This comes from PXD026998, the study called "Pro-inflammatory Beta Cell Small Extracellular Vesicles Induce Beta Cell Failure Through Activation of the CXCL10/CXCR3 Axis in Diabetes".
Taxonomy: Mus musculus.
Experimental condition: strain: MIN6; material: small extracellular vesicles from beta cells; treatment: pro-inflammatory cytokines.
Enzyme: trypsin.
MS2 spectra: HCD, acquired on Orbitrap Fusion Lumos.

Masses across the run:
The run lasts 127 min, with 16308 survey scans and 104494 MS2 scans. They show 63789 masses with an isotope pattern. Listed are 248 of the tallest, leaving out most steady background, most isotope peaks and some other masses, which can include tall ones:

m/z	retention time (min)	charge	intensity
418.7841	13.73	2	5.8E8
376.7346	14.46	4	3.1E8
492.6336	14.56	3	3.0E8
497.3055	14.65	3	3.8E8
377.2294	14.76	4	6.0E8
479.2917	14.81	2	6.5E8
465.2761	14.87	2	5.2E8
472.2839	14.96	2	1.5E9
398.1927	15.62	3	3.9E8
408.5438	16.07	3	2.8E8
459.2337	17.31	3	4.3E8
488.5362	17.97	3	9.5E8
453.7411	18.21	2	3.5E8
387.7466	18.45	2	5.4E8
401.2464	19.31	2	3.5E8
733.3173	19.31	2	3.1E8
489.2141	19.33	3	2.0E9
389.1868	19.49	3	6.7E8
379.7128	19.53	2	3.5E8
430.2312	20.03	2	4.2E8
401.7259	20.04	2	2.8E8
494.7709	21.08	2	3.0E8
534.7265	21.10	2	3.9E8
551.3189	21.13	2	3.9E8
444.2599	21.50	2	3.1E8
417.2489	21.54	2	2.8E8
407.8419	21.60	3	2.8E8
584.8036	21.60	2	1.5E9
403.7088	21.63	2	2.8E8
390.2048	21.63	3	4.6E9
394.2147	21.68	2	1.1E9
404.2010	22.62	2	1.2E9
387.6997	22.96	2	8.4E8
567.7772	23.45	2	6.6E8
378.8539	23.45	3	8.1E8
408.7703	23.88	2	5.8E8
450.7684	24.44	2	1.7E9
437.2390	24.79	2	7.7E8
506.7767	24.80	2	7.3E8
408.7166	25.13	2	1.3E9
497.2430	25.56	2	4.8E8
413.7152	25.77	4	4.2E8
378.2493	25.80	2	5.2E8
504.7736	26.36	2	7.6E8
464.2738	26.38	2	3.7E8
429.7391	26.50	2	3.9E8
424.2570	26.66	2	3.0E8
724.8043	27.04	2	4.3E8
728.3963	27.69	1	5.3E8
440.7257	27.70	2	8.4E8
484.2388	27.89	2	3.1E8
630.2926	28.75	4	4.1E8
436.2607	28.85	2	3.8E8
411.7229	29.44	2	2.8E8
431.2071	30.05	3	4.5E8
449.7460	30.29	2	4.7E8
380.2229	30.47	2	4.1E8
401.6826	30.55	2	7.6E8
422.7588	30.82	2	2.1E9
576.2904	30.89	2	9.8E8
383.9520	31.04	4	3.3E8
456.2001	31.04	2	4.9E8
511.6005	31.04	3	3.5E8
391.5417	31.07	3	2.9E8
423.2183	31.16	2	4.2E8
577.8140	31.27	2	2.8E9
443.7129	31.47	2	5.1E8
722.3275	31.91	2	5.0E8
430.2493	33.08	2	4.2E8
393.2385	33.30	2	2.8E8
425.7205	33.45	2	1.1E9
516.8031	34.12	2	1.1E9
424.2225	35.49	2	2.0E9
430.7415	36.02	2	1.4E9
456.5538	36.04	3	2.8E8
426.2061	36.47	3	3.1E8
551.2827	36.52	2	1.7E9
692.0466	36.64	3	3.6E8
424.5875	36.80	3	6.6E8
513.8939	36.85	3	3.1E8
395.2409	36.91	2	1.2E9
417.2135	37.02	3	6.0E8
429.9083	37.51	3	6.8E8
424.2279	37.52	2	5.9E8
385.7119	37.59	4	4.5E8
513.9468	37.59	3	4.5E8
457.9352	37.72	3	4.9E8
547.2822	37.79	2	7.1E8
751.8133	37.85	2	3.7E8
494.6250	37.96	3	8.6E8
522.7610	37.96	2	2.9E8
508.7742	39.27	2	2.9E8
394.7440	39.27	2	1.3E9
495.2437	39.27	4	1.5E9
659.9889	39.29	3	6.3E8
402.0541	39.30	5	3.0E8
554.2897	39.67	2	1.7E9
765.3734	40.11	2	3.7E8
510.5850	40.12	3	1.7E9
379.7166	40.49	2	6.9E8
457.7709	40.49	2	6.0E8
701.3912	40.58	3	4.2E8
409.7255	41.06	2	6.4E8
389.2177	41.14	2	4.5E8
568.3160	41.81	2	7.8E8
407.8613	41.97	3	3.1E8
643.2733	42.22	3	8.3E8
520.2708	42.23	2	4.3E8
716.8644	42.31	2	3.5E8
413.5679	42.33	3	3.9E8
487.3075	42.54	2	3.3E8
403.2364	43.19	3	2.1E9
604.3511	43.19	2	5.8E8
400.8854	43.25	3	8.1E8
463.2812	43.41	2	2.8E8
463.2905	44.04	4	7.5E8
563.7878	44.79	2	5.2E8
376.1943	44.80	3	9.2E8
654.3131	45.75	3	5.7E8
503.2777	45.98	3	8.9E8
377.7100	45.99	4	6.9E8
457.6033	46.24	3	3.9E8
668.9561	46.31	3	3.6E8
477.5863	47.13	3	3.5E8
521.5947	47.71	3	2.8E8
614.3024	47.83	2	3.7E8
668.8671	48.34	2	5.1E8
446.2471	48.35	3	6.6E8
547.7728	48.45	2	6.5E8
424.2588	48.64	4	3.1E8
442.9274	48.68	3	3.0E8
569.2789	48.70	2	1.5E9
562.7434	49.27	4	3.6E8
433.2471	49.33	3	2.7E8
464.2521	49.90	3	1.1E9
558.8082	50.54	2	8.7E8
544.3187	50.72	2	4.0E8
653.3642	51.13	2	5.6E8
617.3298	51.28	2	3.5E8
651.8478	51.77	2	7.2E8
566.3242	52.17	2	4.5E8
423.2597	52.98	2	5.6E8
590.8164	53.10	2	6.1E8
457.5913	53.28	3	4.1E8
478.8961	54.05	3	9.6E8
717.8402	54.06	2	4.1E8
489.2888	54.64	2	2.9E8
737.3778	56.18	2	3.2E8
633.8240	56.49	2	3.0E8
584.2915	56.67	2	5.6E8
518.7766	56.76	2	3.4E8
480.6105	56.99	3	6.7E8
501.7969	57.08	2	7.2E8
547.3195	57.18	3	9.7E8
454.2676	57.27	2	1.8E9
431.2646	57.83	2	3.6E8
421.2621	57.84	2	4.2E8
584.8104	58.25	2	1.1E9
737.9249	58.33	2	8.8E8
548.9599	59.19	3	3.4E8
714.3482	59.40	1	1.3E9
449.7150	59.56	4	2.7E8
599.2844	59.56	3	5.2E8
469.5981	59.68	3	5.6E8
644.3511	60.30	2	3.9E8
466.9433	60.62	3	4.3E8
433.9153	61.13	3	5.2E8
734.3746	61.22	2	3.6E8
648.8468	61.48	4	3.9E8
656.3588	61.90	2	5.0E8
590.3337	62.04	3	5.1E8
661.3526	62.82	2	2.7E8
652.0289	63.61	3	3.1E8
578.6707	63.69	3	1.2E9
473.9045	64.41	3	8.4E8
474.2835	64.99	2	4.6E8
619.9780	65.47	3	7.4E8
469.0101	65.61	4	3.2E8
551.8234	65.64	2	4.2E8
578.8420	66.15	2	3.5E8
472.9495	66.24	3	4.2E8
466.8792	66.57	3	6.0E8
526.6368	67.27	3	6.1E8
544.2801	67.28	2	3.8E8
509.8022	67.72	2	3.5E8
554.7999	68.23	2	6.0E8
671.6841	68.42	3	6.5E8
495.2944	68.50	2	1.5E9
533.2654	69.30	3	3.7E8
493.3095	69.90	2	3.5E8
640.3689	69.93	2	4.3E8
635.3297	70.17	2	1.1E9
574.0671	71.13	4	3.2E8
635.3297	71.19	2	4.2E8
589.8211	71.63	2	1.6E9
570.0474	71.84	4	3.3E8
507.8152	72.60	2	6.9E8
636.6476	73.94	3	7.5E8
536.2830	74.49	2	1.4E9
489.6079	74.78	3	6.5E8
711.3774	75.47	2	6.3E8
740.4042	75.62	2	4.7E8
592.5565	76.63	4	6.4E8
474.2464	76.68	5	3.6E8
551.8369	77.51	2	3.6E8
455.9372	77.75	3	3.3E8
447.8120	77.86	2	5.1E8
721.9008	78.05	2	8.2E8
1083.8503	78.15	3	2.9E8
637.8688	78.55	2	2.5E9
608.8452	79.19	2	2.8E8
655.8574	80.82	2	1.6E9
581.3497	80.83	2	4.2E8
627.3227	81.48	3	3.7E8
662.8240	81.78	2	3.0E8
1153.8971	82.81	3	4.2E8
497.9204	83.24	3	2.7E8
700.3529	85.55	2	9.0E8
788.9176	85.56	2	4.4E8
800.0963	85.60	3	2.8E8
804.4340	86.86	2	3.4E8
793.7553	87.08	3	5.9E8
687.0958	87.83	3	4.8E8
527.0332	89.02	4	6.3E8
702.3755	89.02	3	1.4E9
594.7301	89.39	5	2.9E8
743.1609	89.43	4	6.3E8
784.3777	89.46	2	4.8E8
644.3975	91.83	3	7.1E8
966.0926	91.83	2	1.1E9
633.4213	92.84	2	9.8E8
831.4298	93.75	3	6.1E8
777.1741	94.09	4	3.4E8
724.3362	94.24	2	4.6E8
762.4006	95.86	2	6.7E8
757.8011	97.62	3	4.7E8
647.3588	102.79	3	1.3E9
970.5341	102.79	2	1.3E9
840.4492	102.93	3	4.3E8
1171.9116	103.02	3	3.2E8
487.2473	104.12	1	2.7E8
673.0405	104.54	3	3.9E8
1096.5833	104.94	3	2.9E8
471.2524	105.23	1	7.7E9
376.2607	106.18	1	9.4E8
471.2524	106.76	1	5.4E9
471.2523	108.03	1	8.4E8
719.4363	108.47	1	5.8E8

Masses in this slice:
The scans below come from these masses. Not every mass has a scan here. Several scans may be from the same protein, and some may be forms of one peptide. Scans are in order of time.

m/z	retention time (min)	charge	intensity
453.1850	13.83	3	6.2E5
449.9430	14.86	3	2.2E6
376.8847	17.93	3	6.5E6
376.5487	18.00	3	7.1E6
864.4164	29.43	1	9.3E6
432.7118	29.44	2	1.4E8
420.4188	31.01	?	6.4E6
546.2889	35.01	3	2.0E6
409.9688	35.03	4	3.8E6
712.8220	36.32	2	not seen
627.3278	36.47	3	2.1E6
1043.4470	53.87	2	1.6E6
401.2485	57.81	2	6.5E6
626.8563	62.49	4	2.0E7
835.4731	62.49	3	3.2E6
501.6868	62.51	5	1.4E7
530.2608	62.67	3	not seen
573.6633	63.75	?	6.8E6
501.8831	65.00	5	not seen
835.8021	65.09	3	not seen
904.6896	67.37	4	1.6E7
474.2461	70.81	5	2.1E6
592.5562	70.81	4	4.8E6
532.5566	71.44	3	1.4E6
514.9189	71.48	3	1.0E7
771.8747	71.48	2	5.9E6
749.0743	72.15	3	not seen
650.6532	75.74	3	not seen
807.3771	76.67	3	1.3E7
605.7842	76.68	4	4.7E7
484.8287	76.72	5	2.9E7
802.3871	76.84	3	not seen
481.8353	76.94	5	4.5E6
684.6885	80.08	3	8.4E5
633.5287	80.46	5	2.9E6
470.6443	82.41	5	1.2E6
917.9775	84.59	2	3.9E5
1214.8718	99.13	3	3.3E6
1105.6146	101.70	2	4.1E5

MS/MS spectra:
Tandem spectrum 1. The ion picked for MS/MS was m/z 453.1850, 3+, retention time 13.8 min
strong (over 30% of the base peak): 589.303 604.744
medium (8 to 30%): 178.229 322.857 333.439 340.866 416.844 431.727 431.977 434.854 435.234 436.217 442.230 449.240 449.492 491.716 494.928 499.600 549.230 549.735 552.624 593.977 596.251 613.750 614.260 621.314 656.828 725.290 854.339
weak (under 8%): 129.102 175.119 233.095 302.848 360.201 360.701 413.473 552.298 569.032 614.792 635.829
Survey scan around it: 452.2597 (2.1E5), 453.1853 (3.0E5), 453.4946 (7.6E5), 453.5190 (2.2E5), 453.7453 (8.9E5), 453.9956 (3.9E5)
Assignments: y10-H2O++ (604.744); y7+ (854.339); y5+ (596.251); y8++ (491.716); y10++ (613.750); y6+ (725.290); y4+ (436.217); y9++ isotope (549.735); y9++ (549.230); a2+ (233.095); y1+ (175.119)
Best match: MEDKEEC[Carbamidomethyl]SSSR
How sure: 99%
Other candidates: none
Protein: Protein deacetylase HDAC6 (Hdac6, Q9Z2V5)

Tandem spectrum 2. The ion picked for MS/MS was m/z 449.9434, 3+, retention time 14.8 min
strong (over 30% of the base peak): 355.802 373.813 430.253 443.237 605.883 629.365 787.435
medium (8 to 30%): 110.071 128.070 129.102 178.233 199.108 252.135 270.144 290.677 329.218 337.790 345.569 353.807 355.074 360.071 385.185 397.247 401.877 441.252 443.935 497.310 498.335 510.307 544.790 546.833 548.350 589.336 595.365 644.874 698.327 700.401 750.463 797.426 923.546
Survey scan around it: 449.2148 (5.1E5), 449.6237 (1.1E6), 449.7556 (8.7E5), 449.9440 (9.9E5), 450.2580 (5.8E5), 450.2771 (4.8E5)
Assignments: -
Best match: no peptide assigned

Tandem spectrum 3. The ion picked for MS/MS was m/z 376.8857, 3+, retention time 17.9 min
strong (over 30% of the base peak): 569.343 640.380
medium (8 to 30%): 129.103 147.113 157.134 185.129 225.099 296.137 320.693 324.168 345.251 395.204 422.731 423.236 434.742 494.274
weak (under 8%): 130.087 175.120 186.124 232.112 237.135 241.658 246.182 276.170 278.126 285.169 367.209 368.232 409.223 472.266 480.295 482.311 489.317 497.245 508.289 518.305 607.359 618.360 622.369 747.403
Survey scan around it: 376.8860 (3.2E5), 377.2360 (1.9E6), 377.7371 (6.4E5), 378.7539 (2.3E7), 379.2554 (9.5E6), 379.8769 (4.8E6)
Assignments: y1-H2O+ (129.103); y7++ (422.731); y1+ (147.113); y1-NH3+ (130.087); y6+ (747.403); y5+ (618.360); b2+ (186.124); y4+ (489.317); y8++ (472.266)
Best match: GKVPEESVRK
How sure: 90%
Other candidates: none
Protein: Protein deacetylase HDAC6 (Hdac6, Q9Z2V5)
Likely also present: IASHVVK, charge 2, m/z 377.24; its peaks: b2+ (185.129); y2+ (246.182); y3+ (345.251); b4+ (409.223); y4+ (482.311); b5+ (508.289); y5+ (569.343); b6+ (607.359); y6+ (640.380)

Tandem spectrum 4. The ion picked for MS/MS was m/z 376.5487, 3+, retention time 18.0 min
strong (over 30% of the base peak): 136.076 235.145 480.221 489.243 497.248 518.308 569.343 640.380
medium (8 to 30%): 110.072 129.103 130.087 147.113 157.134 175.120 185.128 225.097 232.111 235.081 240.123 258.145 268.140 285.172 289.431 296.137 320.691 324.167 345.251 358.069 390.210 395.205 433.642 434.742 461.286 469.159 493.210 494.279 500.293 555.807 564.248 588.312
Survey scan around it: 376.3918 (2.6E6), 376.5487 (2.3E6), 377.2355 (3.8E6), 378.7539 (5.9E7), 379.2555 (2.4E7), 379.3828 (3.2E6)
Assignments: b4+ (497.248); y5+ (518.308); b4-NH3+ (480.221); y1-H2O+ (129.103); y4+ (461.286); y1+ (147.113); y1-NH3+ (130.087); b2-NH3+ (268.140); b2+ (285.172); y9++ (500.293); internal-LGS (258.145); b4-H2O++ (240.123)
Best match: QRPDLGSARK
How sure: 99%
Other candidates: none
Protein: DNA replication licensing factor MCM4 (Mcm4, P49717)

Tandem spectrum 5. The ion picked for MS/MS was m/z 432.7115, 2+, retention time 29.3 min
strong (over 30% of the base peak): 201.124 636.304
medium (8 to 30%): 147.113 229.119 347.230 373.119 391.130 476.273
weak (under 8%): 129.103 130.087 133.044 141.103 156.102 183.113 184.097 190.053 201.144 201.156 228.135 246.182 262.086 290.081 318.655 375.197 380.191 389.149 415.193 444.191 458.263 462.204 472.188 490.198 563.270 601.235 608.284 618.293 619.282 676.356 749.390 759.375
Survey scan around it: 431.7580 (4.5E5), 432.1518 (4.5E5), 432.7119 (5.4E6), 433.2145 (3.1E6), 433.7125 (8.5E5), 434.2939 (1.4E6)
Assignments: a2+ (201.124); y5+ (636.304); y4+ (476.273); internal-C[Carbamidomethyl]ET (391.130); y1+ (147.113); y3+ (347.230); internal-C[Carbamidomethyl]ET-H2O (373.119); b2+ (229.119); immonium C(cam) (133.044); internal-C[Carbamidomethyl]E (290.081); y2+ (246.182); y5-H2O+ (618.293); y4-H2O+ (458.263); y1-H2O+ (129.103); y5-NH3+ (619.282); y6++ (375.197); y5++ (318.655); y1-NH3+ (130.087); y6+ (749.390); internal-C[Carbamidomethyl]ETV (490.198); b3+ (389.149); internal-C[Carbamidomethyl]E-CO (262.086); b5-H2O+ (601.235)
Best match: DLC[Carbamidomethyl]ETVK
How sure: 99%
Other candidates: none

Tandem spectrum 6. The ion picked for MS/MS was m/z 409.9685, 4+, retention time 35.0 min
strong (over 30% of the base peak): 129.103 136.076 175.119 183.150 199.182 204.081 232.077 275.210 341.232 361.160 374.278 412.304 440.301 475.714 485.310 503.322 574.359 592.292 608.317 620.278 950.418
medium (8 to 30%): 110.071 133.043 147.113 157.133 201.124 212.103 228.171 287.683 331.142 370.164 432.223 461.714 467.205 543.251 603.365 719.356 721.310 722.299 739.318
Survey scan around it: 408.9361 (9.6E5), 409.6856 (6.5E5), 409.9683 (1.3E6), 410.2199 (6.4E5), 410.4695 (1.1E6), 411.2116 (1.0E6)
Assignments: y1-H2O+ (129.103); b9++ (475.714); y4+ (503.322); y5+ (574.359); y3+ (374.278); y2+ (275.210); b9+ (950.418); internal-PHSSPN (620.278); a2+ (204.081); b2+ (232.077); y4-H2O+ (485.310); b7-H2O++ (361.160); b7+ (739.318); b3+ (331.142); b7++ (370.164); internal-PN (212.103); b7-H2O+ (721.310); y5++ (287.683); y1+ (147.113); internal-VK (228.171); a1+ (133.043); immonium H (110.071)
Best match: C[Carbamidomethyl]AVPHSSPNLAEVKK
How sure: 99%
Other candidates: none
Protein: Protein deacetylase HDAC6 (Hdac6, Q9Z2V5)

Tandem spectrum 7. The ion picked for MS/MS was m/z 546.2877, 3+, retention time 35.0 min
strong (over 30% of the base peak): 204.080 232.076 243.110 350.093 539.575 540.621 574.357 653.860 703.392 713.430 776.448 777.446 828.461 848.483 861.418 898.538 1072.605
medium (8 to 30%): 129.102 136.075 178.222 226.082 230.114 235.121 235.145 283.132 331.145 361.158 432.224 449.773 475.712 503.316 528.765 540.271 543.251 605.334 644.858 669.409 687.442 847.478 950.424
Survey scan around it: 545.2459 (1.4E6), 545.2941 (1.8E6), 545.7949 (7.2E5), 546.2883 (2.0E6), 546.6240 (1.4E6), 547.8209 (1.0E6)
Same neutral mass as scan 6, at another charge and at about the same time. Shared peaks include that scan's b2+, b3+, b9+, b9++, y4+ and y5+.
Assignments: y12++ (653.860); b2+ (232.076); y13++ (703.392); y5+ (574.357); a2+ (204.080); y10+ (1072.605); y8+ (898.538); b9+ (950.424); b3+ (331.145); y1-H2O+ (129.102); y11++ (605.334); y8++ (449.773); b9++ (475.712); b5++ (283.132); y6+ (687.442); y4+ (503.316); b7-H2O++ (361.158); internal-PH (235.121); y12-H2O++ (644.858)
Best match: C[Carbamidomethyl]AVPHSSPNLAEVKK
How sure: 99%
Other candidates: none
Protein: Protein deacetylase HDAC6 (Hdac6, Q9Z2V5)

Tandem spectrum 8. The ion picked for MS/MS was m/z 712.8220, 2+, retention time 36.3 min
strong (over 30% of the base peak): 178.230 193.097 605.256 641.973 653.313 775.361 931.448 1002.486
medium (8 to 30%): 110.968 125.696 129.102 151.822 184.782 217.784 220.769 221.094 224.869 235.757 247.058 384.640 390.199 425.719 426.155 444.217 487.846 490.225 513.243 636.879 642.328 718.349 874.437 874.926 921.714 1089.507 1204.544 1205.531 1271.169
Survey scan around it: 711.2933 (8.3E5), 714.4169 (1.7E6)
Assignments: y8+ (775.361); y10+ (931.448); y6+ (605.256); a2+ (193.097); y11+ (1002.486); y13+ (1204.544); y12+ (1089.507); y5+ (490.225); y9+ (874.437); y7+ (718.349); b2+ (221.094); y1-H2O+ (129.102)
Best match: GYDSAGVGLDGGNDK
How sure: 50%
Other candidates: GYDSAGVGIDGGNDK, 50%
I/L variants: identical fragment masses.
Protein: Glutamine--fructose-6-phosphate aminotransferase [isomerizing] 1 (Gfpt1, P47856)

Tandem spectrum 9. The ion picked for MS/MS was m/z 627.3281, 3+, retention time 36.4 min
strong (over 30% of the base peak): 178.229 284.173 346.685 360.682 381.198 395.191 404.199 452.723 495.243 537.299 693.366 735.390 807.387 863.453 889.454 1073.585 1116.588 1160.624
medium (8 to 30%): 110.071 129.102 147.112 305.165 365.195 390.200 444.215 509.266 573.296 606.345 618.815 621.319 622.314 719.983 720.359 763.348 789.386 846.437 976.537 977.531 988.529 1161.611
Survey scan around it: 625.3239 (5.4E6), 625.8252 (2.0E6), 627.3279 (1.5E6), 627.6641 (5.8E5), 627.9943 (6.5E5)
Assignments: y10+ (1073.585); b4+ (495.243); b6++ (360.682); b7++ (404.199); y10++ (537.299); b7+ (807.387); y8+ (863.453); y7+ (735.390); b7-H2O++ (395.191); y11+ (1160.624); b8++ (452.723); y13++ (693.366); b3+ (381.198); b8-NH3++ (444.215); b9++ (509.266); b6+ (720.359); y6+ (606.345); p-H2O+++ (621.319); y8-NH3+ (846.437); y9+ (976.537); b7-H2O+ (789.386); b10++ (573.296); y1+ (147.112); immonium H (110.071); y1-H2O+ (129.102)
Best match: SRHNPQSPLQESSATLK
How sure: 99%
Other candidates: none
Protein: Protein deacetylase HDAC6 (Hdac6, Q9Z2V5)

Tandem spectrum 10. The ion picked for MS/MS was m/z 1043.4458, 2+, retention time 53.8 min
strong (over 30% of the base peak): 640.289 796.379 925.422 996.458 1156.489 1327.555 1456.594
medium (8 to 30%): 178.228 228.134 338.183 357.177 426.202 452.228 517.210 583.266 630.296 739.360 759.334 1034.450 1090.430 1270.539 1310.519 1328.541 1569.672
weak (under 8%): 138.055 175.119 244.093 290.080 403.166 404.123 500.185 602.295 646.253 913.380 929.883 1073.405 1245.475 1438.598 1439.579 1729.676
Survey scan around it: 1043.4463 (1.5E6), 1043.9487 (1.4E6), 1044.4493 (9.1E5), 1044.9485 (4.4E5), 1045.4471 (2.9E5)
Assignments: y5+ (640.289); y12+ (1327.555); y13+ (1456.594); y7+ (796.379); y10+ (1156.489); y8+ (925.422); y9+ (996.458); y14+ (1569.672); b4+ (517.210); y11+ (1270.539); y3+ (452.228); b3+ (357.177); y6+ (739.360); b2+ (228.134); p-H2O++ (1034.450); b6+ (759.334); b5+ (630.296); y2+ (338.183); y4+ (583.266); y12-NH3+ (1310.519); b9+ (1090.430); internal-NEC[Carbamidomethyl] (404.123); internal-EC[Carbamidomethyl]L (403.166); a5+ (602.295); b8-NH3+ (913.380); y1+ (175.119); y16++ (929.883); y13-NH3+ (1439.579); internal-EC[Carbamidomethyl] (290.080); internal-NE (244.093); y13-H2O+ (1438.598); b4-NH3+ (500.185); b9-NH3+ (1073.405)
Best match: LNEC[Carbamidomethyl]LEGNC[Carbamidomethyl]AEGVGMNYR
How sure: 99%
Other candidates: none

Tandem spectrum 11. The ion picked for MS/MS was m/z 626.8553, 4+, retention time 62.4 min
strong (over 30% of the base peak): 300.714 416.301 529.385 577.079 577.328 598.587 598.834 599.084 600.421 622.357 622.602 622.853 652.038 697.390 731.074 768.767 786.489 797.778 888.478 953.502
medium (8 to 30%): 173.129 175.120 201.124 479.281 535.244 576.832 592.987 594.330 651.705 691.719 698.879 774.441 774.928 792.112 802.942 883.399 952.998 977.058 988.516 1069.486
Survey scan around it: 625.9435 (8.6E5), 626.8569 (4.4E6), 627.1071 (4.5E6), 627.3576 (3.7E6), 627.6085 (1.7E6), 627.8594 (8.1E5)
Assignments: p-NH3++++ isotope (622.853); p-NH3++++ (622.602); y5+ (600.421); y22+++ (797.778); y22++++ 2nd isotope (599.084); y19+++ (697.390); y22++++ isotope (598.834); y22++++ (598.587); p-H2O++++ (622.357); y3+ (416.301); y20+++ (731.074); b17++ (888.478); y4+ (529.385); y21+++ (768.767); y18+++ isotope (652.038); b18++ isotope (953.502); y5++ (300.714); y7+ (786.489); b15++ (802.942); b18++ (952.998); y18+++ (651.705); b19++ (988.516); y18++ (977.058); a2+ (173.129); y1+ (175.120); b2+ (201.124); b14++ (774.441); y9++ (479.281); y13++ (698.879)
Best match: ISLTHSLTRVPINDGNGEAILKR
How sure: 99%
Other candidates: none

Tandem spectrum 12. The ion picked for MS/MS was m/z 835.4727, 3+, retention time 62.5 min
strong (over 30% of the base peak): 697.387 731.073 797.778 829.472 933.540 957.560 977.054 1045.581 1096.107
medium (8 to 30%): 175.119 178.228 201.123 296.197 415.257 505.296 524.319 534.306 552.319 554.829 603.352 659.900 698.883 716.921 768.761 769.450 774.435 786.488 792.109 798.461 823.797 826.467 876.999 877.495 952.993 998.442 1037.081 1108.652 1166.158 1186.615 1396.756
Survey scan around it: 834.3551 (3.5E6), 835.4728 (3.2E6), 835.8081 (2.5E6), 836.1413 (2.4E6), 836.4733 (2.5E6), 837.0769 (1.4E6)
Same neutral mass as scan 11, in a different charge state and at about the same time. Recurring here: scan 11's b14++, b18++, y1+, y7+, y13++, y18++, y20+++ and y22+++.
Assignments: y18++ (977.054); p-H2O+++ (829.472); y19++ (1045.581); y20+++ (731.073); y20++ (1096.107); y17++ (933.540); y22+++ (797.778); y9+ (957.560); y13++ (698.883); y16++ isotope (877.495); b10++ (554.829); b14++ (774.435); y13+ (1396.756); y1+ (175.119); y11+ (1186.615); y16++ (876.999); b10+ (1108.652); b12++ (659.900); b9++ (505.296); b5+ (552.319); a5+ (524.319); y15++ (826.467); b18++ (952.993); b3-H2O+ (296.197); b11++ (603.352); b2+ (201.123); b5-H2O+ (534.306); y19-NH3++ (1037.081); y7+ (786.488); b4+ (415.257); b13++ (716.921)
Best match: ISLTHSLTRVPINDGNGEAILKR
How sure: 99%
Other candidates: none

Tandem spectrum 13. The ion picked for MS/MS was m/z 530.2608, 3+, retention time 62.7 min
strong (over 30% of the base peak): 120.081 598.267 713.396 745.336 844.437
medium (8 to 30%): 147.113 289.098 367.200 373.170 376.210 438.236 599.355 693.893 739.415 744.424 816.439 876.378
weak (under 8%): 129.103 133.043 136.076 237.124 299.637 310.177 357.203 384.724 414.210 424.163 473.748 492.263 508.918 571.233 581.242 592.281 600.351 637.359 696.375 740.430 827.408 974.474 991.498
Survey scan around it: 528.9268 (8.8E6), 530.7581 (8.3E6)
Assignments: b6+ (713.396); y6+ (745.336); y5+ (598.267); b7+ (844.437); immonium F (120.081); y4+ (438.236); b5+ (599.355); y3+ (367.200); a7+ (816.439); y1+ (147.113); y7+ (876.378); internal-C[Carbamidomethyl]AG (289.098); y6++ (373.170); b6-NH3+ (696.375); y2+ (310.177); immonium Y (136.076); y5-NH3+ (581.242); b6++ (357.203); y1-H2O+ (129.103); b7-NH3+ (827.408); b7-NH3++ (414.210); immonium C(cam) (133.043); b8-NH3+ (974.474); b8+ (991.498); y5++ (299.637)
Best match: IRITDNMFC[Carbamidomethyl]AGYK
How sure: 90%
Other candidates: none

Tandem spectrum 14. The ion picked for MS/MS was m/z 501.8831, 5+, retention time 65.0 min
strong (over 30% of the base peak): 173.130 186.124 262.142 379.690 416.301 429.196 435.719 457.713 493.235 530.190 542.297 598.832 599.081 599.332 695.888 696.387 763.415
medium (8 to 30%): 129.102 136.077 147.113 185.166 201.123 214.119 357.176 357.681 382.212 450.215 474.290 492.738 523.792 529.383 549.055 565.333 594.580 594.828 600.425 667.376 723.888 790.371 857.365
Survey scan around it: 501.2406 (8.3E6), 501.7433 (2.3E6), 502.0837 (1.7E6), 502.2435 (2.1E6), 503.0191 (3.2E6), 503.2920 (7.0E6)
Assignments: y3+ (416.301); a2+ (173.130); b2+ (201.123); y4+ (529.383); y5+ (600.425)
Best match: ISLTHSLTRVPINDGN[Deamidated]GEAILKR
How sure: 35%
Other candidates: ISLTHSLTRVPIN[Deamidated]DGNGEAILKR, 20%
Same sequence; the site is what is uncertain.

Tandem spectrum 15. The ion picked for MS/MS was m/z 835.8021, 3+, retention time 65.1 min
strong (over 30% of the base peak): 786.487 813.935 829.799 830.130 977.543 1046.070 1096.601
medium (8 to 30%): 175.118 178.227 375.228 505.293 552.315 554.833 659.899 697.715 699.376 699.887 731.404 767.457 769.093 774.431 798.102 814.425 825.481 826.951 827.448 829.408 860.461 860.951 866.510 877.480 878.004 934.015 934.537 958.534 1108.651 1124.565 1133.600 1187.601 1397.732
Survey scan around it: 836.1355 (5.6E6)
Compared with scan 12, this peptide measures about 0.99 Da heavier. Recurring here: that scan's b5+, b9++, b10+, b10++, b12++, b14++, y1+ and y7+. Moved by the same mass, divided by the ion's charge: scan 12's y9+ to 958.534, y11+ to 1187.601, y13+ to 1397.732, y13++ to 699.376, y15++ to 826.951.
Assignments: p-NH3+++ (830.130); y18++ (977.543); p-H2O+++ (829.799); y19++ (1046.070); y20++ (1096.601); y7+ (786.487); b10++ (554.833); y22+++ (798.102); y21+++ (769.093); y16++ (877.480); y17++ (934.015); b14++ (774.431); y20+++ (731.404); b16++ (860.461); y9+ (958.534); y15++ isotope (827.448); b12++ (659.899); y1+ (175.118); y13+ (1397.732); b10+ (1108.651); y15++ (826.951); y13++ (699.376); b9++ (505.293); y11+ (1187.601); b5+ (552.315)
Best match: ISLTHSLTRVPINDGN[Deamidated]GEAILKR
How sure: 98%
Other candidates: none

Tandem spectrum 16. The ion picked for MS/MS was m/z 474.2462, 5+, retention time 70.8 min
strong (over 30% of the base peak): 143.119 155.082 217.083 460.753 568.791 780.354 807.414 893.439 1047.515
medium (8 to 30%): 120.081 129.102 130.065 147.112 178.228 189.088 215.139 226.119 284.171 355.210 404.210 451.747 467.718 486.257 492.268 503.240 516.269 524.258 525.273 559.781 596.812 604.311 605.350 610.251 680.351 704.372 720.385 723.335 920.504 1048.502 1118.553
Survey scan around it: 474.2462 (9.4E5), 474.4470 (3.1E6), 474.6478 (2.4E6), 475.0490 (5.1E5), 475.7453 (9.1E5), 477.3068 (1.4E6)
Assignments: b8+ (893.439); y7+ (807.414); b7+ (780.354); y10++ (568.791); y8++ (460.753); internal-PG (155.082); internal-SE (217.083); b10+ (1047.515); a2+ (143.119); y9-H2O++ (516.269); y4+ (492.268); internal-PGA (226.119); b10++ (524.258); y9++ (525.273); internal-SE-CO (189.088); y8+ (920.504); y7++ (404.210); b11++ (559.781); y6+ (720.385); y1+ (147.112); b11+ (1118.553); y1-H2O+ (129.102); y2+ (284.171); y3+ (355.210); y8-H2O++ (451.747); y13-H2O++ (680.351); y5+ (605.350)
Best match: AVEHLDDLPGALSELSDLHAHK
How sure: 99%
Other candidates: none

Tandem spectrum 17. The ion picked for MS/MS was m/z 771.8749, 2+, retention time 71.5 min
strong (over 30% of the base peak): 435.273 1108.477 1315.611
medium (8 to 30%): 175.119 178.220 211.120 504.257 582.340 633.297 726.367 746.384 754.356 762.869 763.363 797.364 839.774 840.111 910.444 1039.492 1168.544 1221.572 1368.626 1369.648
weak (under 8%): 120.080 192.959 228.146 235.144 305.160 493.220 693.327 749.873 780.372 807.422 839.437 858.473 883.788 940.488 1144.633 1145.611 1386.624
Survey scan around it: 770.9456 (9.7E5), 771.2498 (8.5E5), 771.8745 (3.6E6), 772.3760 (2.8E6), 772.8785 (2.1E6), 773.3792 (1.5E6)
Assignments: b9+ (1108.477); y3+ (435.273); y10+ (1315.611); y7+ (910.444); y1+ (175.119); b11+ (1368.626); y8+ (1039.492); p-NH3++ (763.363); p-H2O++ (762.869); b10+ (1221.572); b2-NH3+ (211.120); y9+ (1168.544); y6+ (797.364); b5+ (633.297); b4+ (504.257); b6+ (746.384); y2-NH3+ (305.160); b2+ (228.146); immonium F (120.080)
Best match: ARFEELC[Carbamidomethyl]SDLFR
How sure: 99%
Other candidates: none
Protein: Heat shock 70 kDa protein 1A (Hspa1a, Q61696) (or a close relative)

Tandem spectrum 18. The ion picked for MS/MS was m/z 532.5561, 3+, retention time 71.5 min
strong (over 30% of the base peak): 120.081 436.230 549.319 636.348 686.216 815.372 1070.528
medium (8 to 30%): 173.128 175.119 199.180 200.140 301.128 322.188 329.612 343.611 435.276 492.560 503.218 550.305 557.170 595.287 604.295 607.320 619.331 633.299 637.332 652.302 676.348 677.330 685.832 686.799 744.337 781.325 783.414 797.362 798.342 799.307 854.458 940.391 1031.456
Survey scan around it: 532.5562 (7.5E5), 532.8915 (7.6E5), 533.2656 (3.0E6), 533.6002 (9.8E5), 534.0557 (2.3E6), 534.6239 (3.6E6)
Relative to scan 17, the neutral mass is about 52.91 Da heavier. Shared peaks include scan 17's y1+, y3+ and y6+. Moved by the same mass: scan 17's b4+ to 557.170, b5+ to 686.216, b6+ to 799.307.
Assignments: immonium F (120.081); b5+ (686.216); y3+ (435.276); y1+ (175.119); y5+ (637.332); b5++ (343.611); y2+ (322.188); b6+ (799.307); y4+ (550.305); b4+ (557.170); y5-H2O+ (619.331); y6+ (797.362)
Best match: ARFEELC[Carbamidomethyl]SDLFR, carrying an iron(III) ion in place of three protons (+52.911 Da) at an undetermined site
How sure: 90%
Other candidates: none
Protein: Heat shock 70 kDa protein 1A (Hspa1a, Q61696) (or a close relative)

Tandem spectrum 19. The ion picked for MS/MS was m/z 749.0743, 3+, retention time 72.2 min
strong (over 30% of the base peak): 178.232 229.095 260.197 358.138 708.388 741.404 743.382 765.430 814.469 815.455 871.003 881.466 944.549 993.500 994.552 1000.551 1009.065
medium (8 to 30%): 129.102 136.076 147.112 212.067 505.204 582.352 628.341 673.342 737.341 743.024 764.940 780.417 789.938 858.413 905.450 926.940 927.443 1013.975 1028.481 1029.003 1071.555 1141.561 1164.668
Assignments: y16++ (944.549); y14++ (814.469); b3+ (358.138); y15++ (871.003); y17++ (1009.065); b2+ (229.095); y12++ (708.388); y8+ (994.552); y2+ (260.197); y7+ (881.466); p-NH3+++ (743.382); y17-NH3++ (1000.551); b17++ (993.500); y13++ (764.940); b2-NH3+ (212.067); immonium Y (136.076); y10+ (1164.668); b4+ (505.204); y6+ (780.417); y1-H2O+ (129.102); y1+ (147.112)
Best match: NNEFIVIHNGIITNYKDLK
How sure: 99%
Other candidates: none
Protein: Glutamine--fructose-6-phosphate aminotransferase [isomerizing] 1 (Gfpt1, P47856)

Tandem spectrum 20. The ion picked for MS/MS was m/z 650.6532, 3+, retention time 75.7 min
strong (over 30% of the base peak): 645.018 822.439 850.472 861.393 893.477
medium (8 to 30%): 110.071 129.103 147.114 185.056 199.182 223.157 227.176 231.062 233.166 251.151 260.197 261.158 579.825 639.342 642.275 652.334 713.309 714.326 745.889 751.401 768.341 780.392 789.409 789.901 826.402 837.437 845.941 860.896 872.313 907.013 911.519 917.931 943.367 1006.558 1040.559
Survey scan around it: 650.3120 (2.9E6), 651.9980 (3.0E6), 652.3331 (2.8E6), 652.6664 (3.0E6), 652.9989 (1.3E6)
Assignments: -
Best match: unidentified

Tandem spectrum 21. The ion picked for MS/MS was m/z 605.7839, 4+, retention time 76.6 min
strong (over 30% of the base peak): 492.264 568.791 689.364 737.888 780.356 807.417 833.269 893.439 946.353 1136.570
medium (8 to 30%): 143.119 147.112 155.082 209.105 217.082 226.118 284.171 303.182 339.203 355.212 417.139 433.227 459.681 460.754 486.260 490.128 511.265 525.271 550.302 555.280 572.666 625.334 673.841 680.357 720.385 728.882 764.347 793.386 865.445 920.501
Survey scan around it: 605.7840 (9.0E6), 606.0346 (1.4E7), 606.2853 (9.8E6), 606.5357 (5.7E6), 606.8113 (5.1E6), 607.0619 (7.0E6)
Relative to scan 16, this peptide measures about 52.91 Da heavier. The peaks in common include scan 16's y2+, y3+, y6+, y7+, y8+, y8++, y9++ and y10++. Moved by the same mass: scan 16's b7+ to 833.269, b8+ to 946.353.
Assignments: y14++ (737.888); b8+ (946.353); b7+ (833.269); y10++ (568.791); y7+ (807.417); y13++ (689.364); y10+ (1136.570); y8+ (920.501); y11++ (625.334); internal-PGA (226.118); y6+ (720.385); y14-H2O++ (728.882); y5++ (303.182); y2+ (284.171); a2+ (143.119); b7++ (417.139); internal-PG (155.082); internal-SE (217.082); internal-LPGA (339.203); y3+ (355.212); y13-H2O++ (680.357); internal-HA (209.105); y8++ (460.754); y9++ (525.271); internal-PGALSE (555.280); y1+ (147.112); b5+ (550.302)
Best match: AVEHLDDLPGALSELSDLHAHK + an iron(III) ion in place of three protons (+52.911 Da) (site open)
How sure: 90%
Other candidates: none

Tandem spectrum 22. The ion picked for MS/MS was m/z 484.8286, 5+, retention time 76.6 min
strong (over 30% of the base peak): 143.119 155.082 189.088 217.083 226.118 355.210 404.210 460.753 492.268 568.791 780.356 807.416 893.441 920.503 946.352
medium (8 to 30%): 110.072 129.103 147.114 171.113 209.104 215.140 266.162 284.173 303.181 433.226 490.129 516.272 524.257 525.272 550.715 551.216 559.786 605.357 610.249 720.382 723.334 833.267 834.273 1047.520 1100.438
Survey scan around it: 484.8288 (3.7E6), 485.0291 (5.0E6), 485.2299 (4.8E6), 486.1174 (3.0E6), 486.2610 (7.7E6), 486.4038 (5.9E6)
The same neutral mass as scan 21, in a different charge state and at about the same time. The peaks in common include scan 21's y3+, y5++, y6+, y7+, y8+, y8++, y9++ and y10++.
Assignments: y7+ (807.416); a2+ (143.119); y8++ (460.753); y10++ (568.791); internal-SE (217.083); b8+ (946.352); y8+ (920.503); y7++ (404.210); internal-SE-CO (189.088); internal-PG (155.082); y4+ (492.268); y3+ (355.210); internal-PGA (226.118); y9++ (525.272); y6+ (720.382); b10++ isotope (551.216); y9-H2O++ (516.272); y2+ (284.173); y1+ (147.114); y1-H2O+ (129.103); b10++ (550.715); y5+ (605.357); b7+ isotope (834.273); b7+ (833.267); internal-HA (209.104); immonium H (110.072); y5++ (303.181); y10-H2O++ (559.786); b2+ (171.113); y2-H2O+ (266.162)
Best match: AVEHLDDLPGALSELSDLHAHK + an iron(III) ion in place of three protons (+52.911 Da) (site open)
How sure: 90%
Other candidates: none

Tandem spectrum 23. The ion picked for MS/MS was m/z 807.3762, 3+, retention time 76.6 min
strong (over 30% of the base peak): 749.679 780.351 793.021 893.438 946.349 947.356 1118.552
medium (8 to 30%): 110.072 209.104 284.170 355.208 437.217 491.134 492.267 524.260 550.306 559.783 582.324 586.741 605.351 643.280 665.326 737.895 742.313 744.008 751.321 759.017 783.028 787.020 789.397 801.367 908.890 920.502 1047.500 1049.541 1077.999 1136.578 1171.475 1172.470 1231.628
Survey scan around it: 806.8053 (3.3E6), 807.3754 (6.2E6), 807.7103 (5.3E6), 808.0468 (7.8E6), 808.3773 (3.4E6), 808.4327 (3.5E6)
Same neutral mass and time as scan 21, whose b5+, b8+, y2+, y3+, y8+, y10+ and y14++ recur. So this is probably the same peptide, though this scan can't settle it alone.
Assignments: -
Best match: unassigned

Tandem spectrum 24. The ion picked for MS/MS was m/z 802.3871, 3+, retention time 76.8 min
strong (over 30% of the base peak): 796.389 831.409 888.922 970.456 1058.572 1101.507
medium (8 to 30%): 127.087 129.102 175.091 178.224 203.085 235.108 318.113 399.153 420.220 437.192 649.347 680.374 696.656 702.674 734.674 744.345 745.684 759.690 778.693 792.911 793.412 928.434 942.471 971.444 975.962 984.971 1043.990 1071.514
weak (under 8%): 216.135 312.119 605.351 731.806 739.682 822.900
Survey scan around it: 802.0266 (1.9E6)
Assignments: p-H2O+++ (796.389); y19+++ (702.674); y17++ (928.434); y18++ (984.971); y20+++ (745.684); y1-H2O+ (129.102); y18-H2O++ (975.962); y5+ (605.351)
Best match: AVEHLDDLPGALSELSDLHAHK, carrying a calcium ion in place of two protons (+37.947 Da) at an undetermined site
How sure: 40%
Other candidates: none

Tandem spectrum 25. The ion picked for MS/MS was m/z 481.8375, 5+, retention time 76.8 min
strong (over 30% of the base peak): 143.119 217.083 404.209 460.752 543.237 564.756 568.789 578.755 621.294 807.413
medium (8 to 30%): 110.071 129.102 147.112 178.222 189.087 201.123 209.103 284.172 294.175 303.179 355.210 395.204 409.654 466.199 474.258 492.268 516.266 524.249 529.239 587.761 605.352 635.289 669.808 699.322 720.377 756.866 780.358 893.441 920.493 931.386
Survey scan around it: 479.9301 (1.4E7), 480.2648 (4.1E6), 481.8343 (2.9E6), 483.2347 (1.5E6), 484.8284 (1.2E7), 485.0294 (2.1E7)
Against scan 16, this peptide measures about 37.96 Da heavier. Shared peaks include that scan's y4+, y5+, y6+, y7+, y7++, y8+, y8++ and y10++. Moved by the same mass, divided by the ion's charge: scan 16's b8+ to 931.386, b10++ to 543.237, b11++ to 578.755.
Assignments: b11++ (578.755); b10++ (543.237); y7+ (807.413); y8++ (460.752); a2+ (143.119); internal-SE (217.083); y7++ (404.209); y10++ (568.789); y8+ (920.493); internal-SE-CO (189.087); b13-H2O++ (669.808); b7++ (409.654); b12++ (635.289); y3+ (355.210); immonium H (110.071); y6+ (720.377); y9-H2O++ (516.266); y2+ (284.172); y1-H2O+ (129.102); y5++ (303.179); y4+ (492.268); y7-H2O++ (395.204); b8+ (931.386); y1+ (147.112); b8++ (466.199); internal-HA (209.103); y5+ (605.352); y4-H2O+ (474.258); internal-LS (201.123)
Best match: AVEHLDDLPGALSELSDLHAHK + a potassium ion in place of a proton (+37.956 Da) (site open)
How sure: 90%
Other candidates: none

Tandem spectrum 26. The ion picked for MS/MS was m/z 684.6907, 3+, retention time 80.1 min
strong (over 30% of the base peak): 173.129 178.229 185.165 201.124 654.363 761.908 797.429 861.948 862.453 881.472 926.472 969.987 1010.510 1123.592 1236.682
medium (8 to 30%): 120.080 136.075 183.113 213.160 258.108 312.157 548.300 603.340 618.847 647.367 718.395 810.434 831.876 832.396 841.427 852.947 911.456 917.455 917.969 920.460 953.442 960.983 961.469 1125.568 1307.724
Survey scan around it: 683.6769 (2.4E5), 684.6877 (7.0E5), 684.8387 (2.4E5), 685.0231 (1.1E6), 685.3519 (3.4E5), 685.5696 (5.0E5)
Assignments: y17++ (969.987); y15++ isotope (862.453); y16++ (926.472); y14++ (797.429); y8+ (1010.510); y13++ (761.908); b2+ (201.124); y9+ (1123.592); y7+ (881.472); y15++ (861.948); a2+ (173.129); y10+ (1236.682); y11++ (654.363); y6+ (810.434); y17-H2O++ (960.983); b3-H2O+ (312.157); y4+ (548.300); y11+ (1307.724); y17-NH3++ (961.469); immonium Y (136.075); b9-H2O+ (911.456); b2-H2O+ (183.113); y10++ (618.847); y12++ (718.395); y5+ (647.367); y15-H2O++ (852.947); y16-NH3++ (917.969)
Best match: LSEEASQALIEAYVNMRK
How sure: 99%
Other candidates: none
Protein: DNA replication licensing factor MCM4 (Mcm4, P49717)

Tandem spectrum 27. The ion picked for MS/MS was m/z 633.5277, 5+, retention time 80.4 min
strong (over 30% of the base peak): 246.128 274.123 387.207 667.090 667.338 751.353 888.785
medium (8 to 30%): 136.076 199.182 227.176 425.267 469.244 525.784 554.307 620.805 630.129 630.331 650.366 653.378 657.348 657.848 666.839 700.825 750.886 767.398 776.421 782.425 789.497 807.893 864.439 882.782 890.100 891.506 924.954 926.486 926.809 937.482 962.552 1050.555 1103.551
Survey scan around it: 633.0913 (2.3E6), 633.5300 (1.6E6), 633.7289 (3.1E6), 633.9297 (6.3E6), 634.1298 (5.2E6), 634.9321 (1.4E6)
Assignments: y23+++ (888.785); a2+ (246.128); b2+ (274.123); b3+ (387.207); y12++ (751.353); y13++ (807.893); internal-LI-CO (199.182); y4+ (554.307); y14++ (864.439); b6-H2O+ (650.366); y9+ (1103.551); y10++ (620.805); y11++ (700.825); immonium Y (136.076); internal-LI (227.176); y3+ (425.267); p-NH3^5 (630.129); p-NH3^5 isotope (630.331); y5+ (653.378); y24+++ (926.486)
Best match: C[Carbamidomethyl]LILPARPALDSELLTC[Carbamidomethyl]HSAEYVEHLR
How sure: 90%
Other candidates: none
Protein: Protein deacetylase HDAC6 (Hdac6, Q9Z2V5)

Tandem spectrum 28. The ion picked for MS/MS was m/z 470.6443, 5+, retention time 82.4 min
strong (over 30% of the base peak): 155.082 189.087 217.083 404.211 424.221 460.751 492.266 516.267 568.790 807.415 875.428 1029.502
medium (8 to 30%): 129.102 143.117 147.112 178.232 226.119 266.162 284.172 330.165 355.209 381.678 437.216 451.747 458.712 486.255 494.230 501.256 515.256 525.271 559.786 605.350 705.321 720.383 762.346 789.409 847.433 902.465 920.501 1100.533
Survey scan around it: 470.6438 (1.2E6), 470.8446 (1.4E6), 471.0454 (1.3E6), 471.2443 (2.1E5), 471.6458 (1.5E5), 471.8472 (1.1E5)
Assignments: b8+ (875.428); b10+ (1029.502); y7+ (807.415); y10++ (568.790); y8++ (460.751); internal-SE (217.083); y4+ (492.266); y9-H2O++ (516.267); internal-SE-CO (189.087); y7++ (404.211); internal-PG (155.082); y8+ (920.501); b10++ (515.256); y9++ (525.271); b11+ (1100.533); internal-PGA (226.119); a2+ (143.117); y2+ (284.172); y5+ (605.350); a8+ (847.433); b7+ (762.346); y1+ (147.112); y6+ (720.383); y3+ (355.209); y1-H2O+ (129.102); y10-H2O++ (559.786); b4+ (437.216); y2-H2O+ (266.162); b7++ (381.678); y8-H2O++ (451.747); y7-H2O+ (789.409); internal-LSE (330.165)
Best match: AVEHLD[Dehydrated]DLPGALSELSDLHAHK
How sure: 45%
Other candidates: AVEHLDD[Dehydrated]LPGALSELSDLHAHK, 40%
Same sequence; the site is what is uncertain.

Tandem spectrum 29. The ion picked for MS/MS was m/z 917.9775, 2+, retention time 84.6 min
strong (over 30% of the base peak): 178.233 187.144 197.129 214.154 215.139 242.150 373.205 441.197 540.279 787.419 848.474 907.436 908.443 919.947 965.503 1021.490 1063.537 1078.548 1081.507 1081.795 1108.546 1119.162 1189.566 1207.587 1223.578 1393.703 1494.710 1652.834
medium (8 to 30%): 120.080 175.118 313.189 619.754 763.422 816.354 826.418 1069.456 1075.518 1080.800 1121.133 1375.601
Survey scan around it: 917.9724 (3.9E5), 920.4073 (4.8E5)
Assignments: y10+ (1223.578); y7+ (848.474); y9+ (1108.546); y13+ (1494.710); y12+ (1393.703); y1+ (175.118)
Best match: ILNTGLDMETLSIC[Carbamidomethyl]VR
How sure: 90%
Other candidates: none
Protein: Mitotic-spindle organizing protein 1 (Mzt1, Q8BUR9)

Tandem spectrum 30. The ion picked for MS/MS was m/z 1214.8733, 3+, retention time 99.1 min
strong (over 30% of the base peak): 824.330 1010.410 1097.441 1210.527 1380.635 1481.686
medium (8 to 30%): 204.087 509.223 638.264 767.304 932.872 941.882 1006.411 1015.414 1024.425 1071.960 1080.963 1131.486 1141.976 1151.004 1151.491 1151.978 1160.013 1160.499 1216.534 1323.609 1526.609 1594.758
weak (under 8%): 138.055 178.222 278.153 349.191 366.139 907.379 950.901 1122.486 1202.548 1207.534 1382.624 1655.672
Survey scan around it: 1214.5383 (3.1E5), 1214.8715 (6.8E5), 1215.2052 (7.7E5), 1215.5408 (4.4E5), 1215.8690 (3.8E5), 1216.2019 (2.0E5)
Assignments: y9+ (1097.441); y10+ (1210.527); y7+ (824.330); y8+ (1010.410); y12+ (1380.635); y13+ (1481.686); b23-H2O++ (1151.004); b20-H2O++ (1015.414); b22++ (1131.486); b21++ (1080.963); y11+ (1323.609); b23-NH3++ (1151.491); b24++ (1216.534); b19-H2O++ (941.882); b23++ (1160.013); y5+ (638.264); b21-H2O++ (1071.960); y14+ (1594.758); y4+ (509.223); y6+ (767.304); b20++ (1024.425); b15+ (1526.609); b24-H2O++ (1207.534); b16+ (1655.672); b22-H2O++ (1122.486); b18++ (907.379); y3+ (349.191); b19++ (950.901); y2+ (278.153)
Best match: DSC[Carbamidomethyl]QGDSGGPHVTEVEGTSFLTGIISWGEEC[Carbamidomethyl]AMK with an M+1 precursor
How sure: 90%
Other candidates: none

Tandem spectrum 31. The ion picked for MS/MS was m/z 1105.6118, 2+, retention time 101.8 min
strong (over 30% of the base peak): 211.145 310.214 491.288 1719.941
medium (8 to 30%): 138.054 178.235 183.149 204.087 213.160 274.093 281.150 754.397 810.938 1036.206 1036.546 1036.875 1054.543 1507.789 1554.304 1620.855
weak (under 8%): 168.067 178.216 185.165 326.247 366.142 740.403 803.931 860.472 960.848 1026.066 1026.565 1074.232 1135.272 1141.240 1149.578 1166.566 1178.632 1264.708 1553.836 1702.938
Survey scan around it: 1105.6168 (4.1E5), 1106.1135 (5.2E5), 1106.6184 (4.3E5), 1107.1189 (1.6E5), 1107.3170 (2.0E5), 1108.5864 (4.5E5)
Assignments: b15+ (1719.941); y4+ (491.288); internal-PL (211.145); internal-LVP (310.214); b13++ (754.397); b14+ (1620.855); b9+ (1054.543); internal-PL-CO (183.149); b13+ (1507.789); y2+ (281.150); b9-H2O+ (1036.546); b14++ (810.938); b2+ (213.160); a9+ (1026.565); b3+ (326.247); b11+ (1264.708); b15-NH3+ (1702.938); b15++ (860.472); a2+ (185.165)
Best match: IVLLDESFHPLNELVPLVY
How sure: 90%
Other candidates: none

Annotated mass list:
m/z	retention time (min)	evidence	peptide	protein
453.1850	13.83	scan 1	MEDKEEC[Carbamidomethyl]SSSR	Hdac6
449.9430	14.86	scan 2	unknown	-
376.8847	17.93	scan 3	GKVPEESVRK	Hdac6
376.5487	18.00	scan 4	QRPDLGSARK	Mcm4
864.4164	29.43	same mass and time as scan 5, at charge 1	DLC[Carbamidomethyl]ETVK	-
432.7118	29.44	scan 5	DLC[Carbamidomethyl]ETVK	-
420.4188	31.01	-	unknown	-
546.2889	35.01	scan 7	C[Carbamidomethyl]AVPHSSPNLAEVKK	Hdac6
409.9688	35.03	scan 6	C[Carbamidomethyl]AVPHSSPNLAEVKK	Hdac6
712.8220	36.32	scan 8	GYDSAGVGLDGGNDK (I or L uncertain)	Gfpt1
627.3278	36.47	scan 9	SRHNPQSPLQESSATLK	Hdac6
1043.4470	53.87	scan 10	LNEC[Carbamidomethyl]LEGNC[Carbamidomethyl]AEGVGMNYR	-
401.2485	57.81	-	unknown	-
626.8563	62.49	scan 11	ISLTHSLTRVPINDGNGEAILKR	-
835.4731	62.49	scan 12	ISLTHSLTRVPINDGNGEAILKR	-
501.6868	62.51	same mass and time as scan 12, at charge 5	ISLTHSLTRVPINDGNGEAILKR	-
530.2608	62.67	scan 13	IRITDNMFC[Carbamidomethyl]AGYK	-
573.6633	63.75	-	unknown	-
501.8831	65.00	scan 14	ISLTHSLTRVPINDGN[Deamidated]GEAILKR (only a guess)	-
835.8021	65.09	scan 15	ISLTHSLTRVPINDGN[Deamidated]GEAILKR	-
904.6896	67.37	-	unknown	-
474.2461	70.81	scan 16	AVEHLDDLPGALSELSDLHAHK	-
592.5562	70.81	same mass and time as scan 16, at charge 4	AVEHLDDLPGALSELSDLHAHK	-
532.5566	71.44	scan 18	ARFEELC[Carbamidomethyl]SDLFR, carrying an iron(III) ion in place of three protons (+52.911 Da) at an undetermined site	Hspa1a (or a close relative)
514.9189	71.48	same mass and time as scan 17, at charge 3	ARFEELC[Carbamidomethyl]SDLFR	Hspa1a (or a close relative)
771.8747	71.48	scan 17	ARFEELC[Carbamidomethyl]SDLFR	Hspa1a (or a close relative)
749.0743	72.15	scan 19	NNEFIVIHNGIITNYKDLK	Gfpt1
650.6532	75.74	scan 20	unknown	-
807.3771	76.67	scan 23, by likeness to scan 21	AVEHLDDLPGALSELSDLHAHK + an iron(III) ion in place of three protons (+52.911 Da) (site open)	-
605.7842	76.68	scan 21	AVEHLDDLPGALSELSDLHAHK plus an iron(III) ion in place of three protons (+52.911 Da), site not determined	-
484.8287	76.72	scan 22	AVEHLDDLPGALSELSDLHAHK and an iron(III) ion in place of three protons (+52.911 Da), position not fixed by the fragments	-
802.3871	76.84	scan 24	AVEHLDDLPGALSELSDLHAHK with a calcium ion in place of two protons (+37.947 Da); the site is not settled (only a guess)	-
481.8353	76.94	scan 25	AVEHLDDLPGALSELSDLHAHK with a potassium ion in place of a proton (+37.956 Da); the site is not settled	-
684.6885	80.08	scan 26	LSEEASQALIEAYVNMRK	Mcm4
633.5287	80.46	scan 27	C[Carbamidomethyl]LILPARPALDSELLTC[Carbamidomethyl]HSAEYVEHLR	Hdac6
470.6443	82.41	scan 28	AVEHLD[Dehydrated]DLPGALSELSDLHAHK (site uncertain)	-
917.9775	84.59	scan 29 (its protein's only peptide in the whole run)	ILNTGLDMETLSIC[Carbamidomethyl]VR	Mzt1 (rests on one peptide)
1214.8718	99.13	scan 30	DSC[Carbamidomethyl]QGDSGGPHVTEVEGTSFLTGIISWGEEC[Carbamidomethyl]AMK with an M+1 precursor	-
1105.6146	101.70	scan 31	IVLLDESFHPLNELVPLVY	-

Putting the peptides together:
- Scans 1, 3, 6, 7, 9 and 27: 5 peptides of Protein deacetylase HDAC6 (Hdac6, Q9Z2V5). These scans cover residues 15-31, 37-51, 522-548, 838-848 and 871-880 of its 1149 residues.
- Scans 4 and 26: 2 peptides of DNA replication licensing factor MCM4 (Mcm4, P49717). These scans cover residues 113-122 and 701-718 of its 862 residues.
- Scans 8 and 19: 2 peptides of Glutamine--fructose-6-phosphate aminotransferase [isomerizing] 1 (Gfpt1, P47856). These scans cover residues 34-48 and 115-133 of its 697 residues.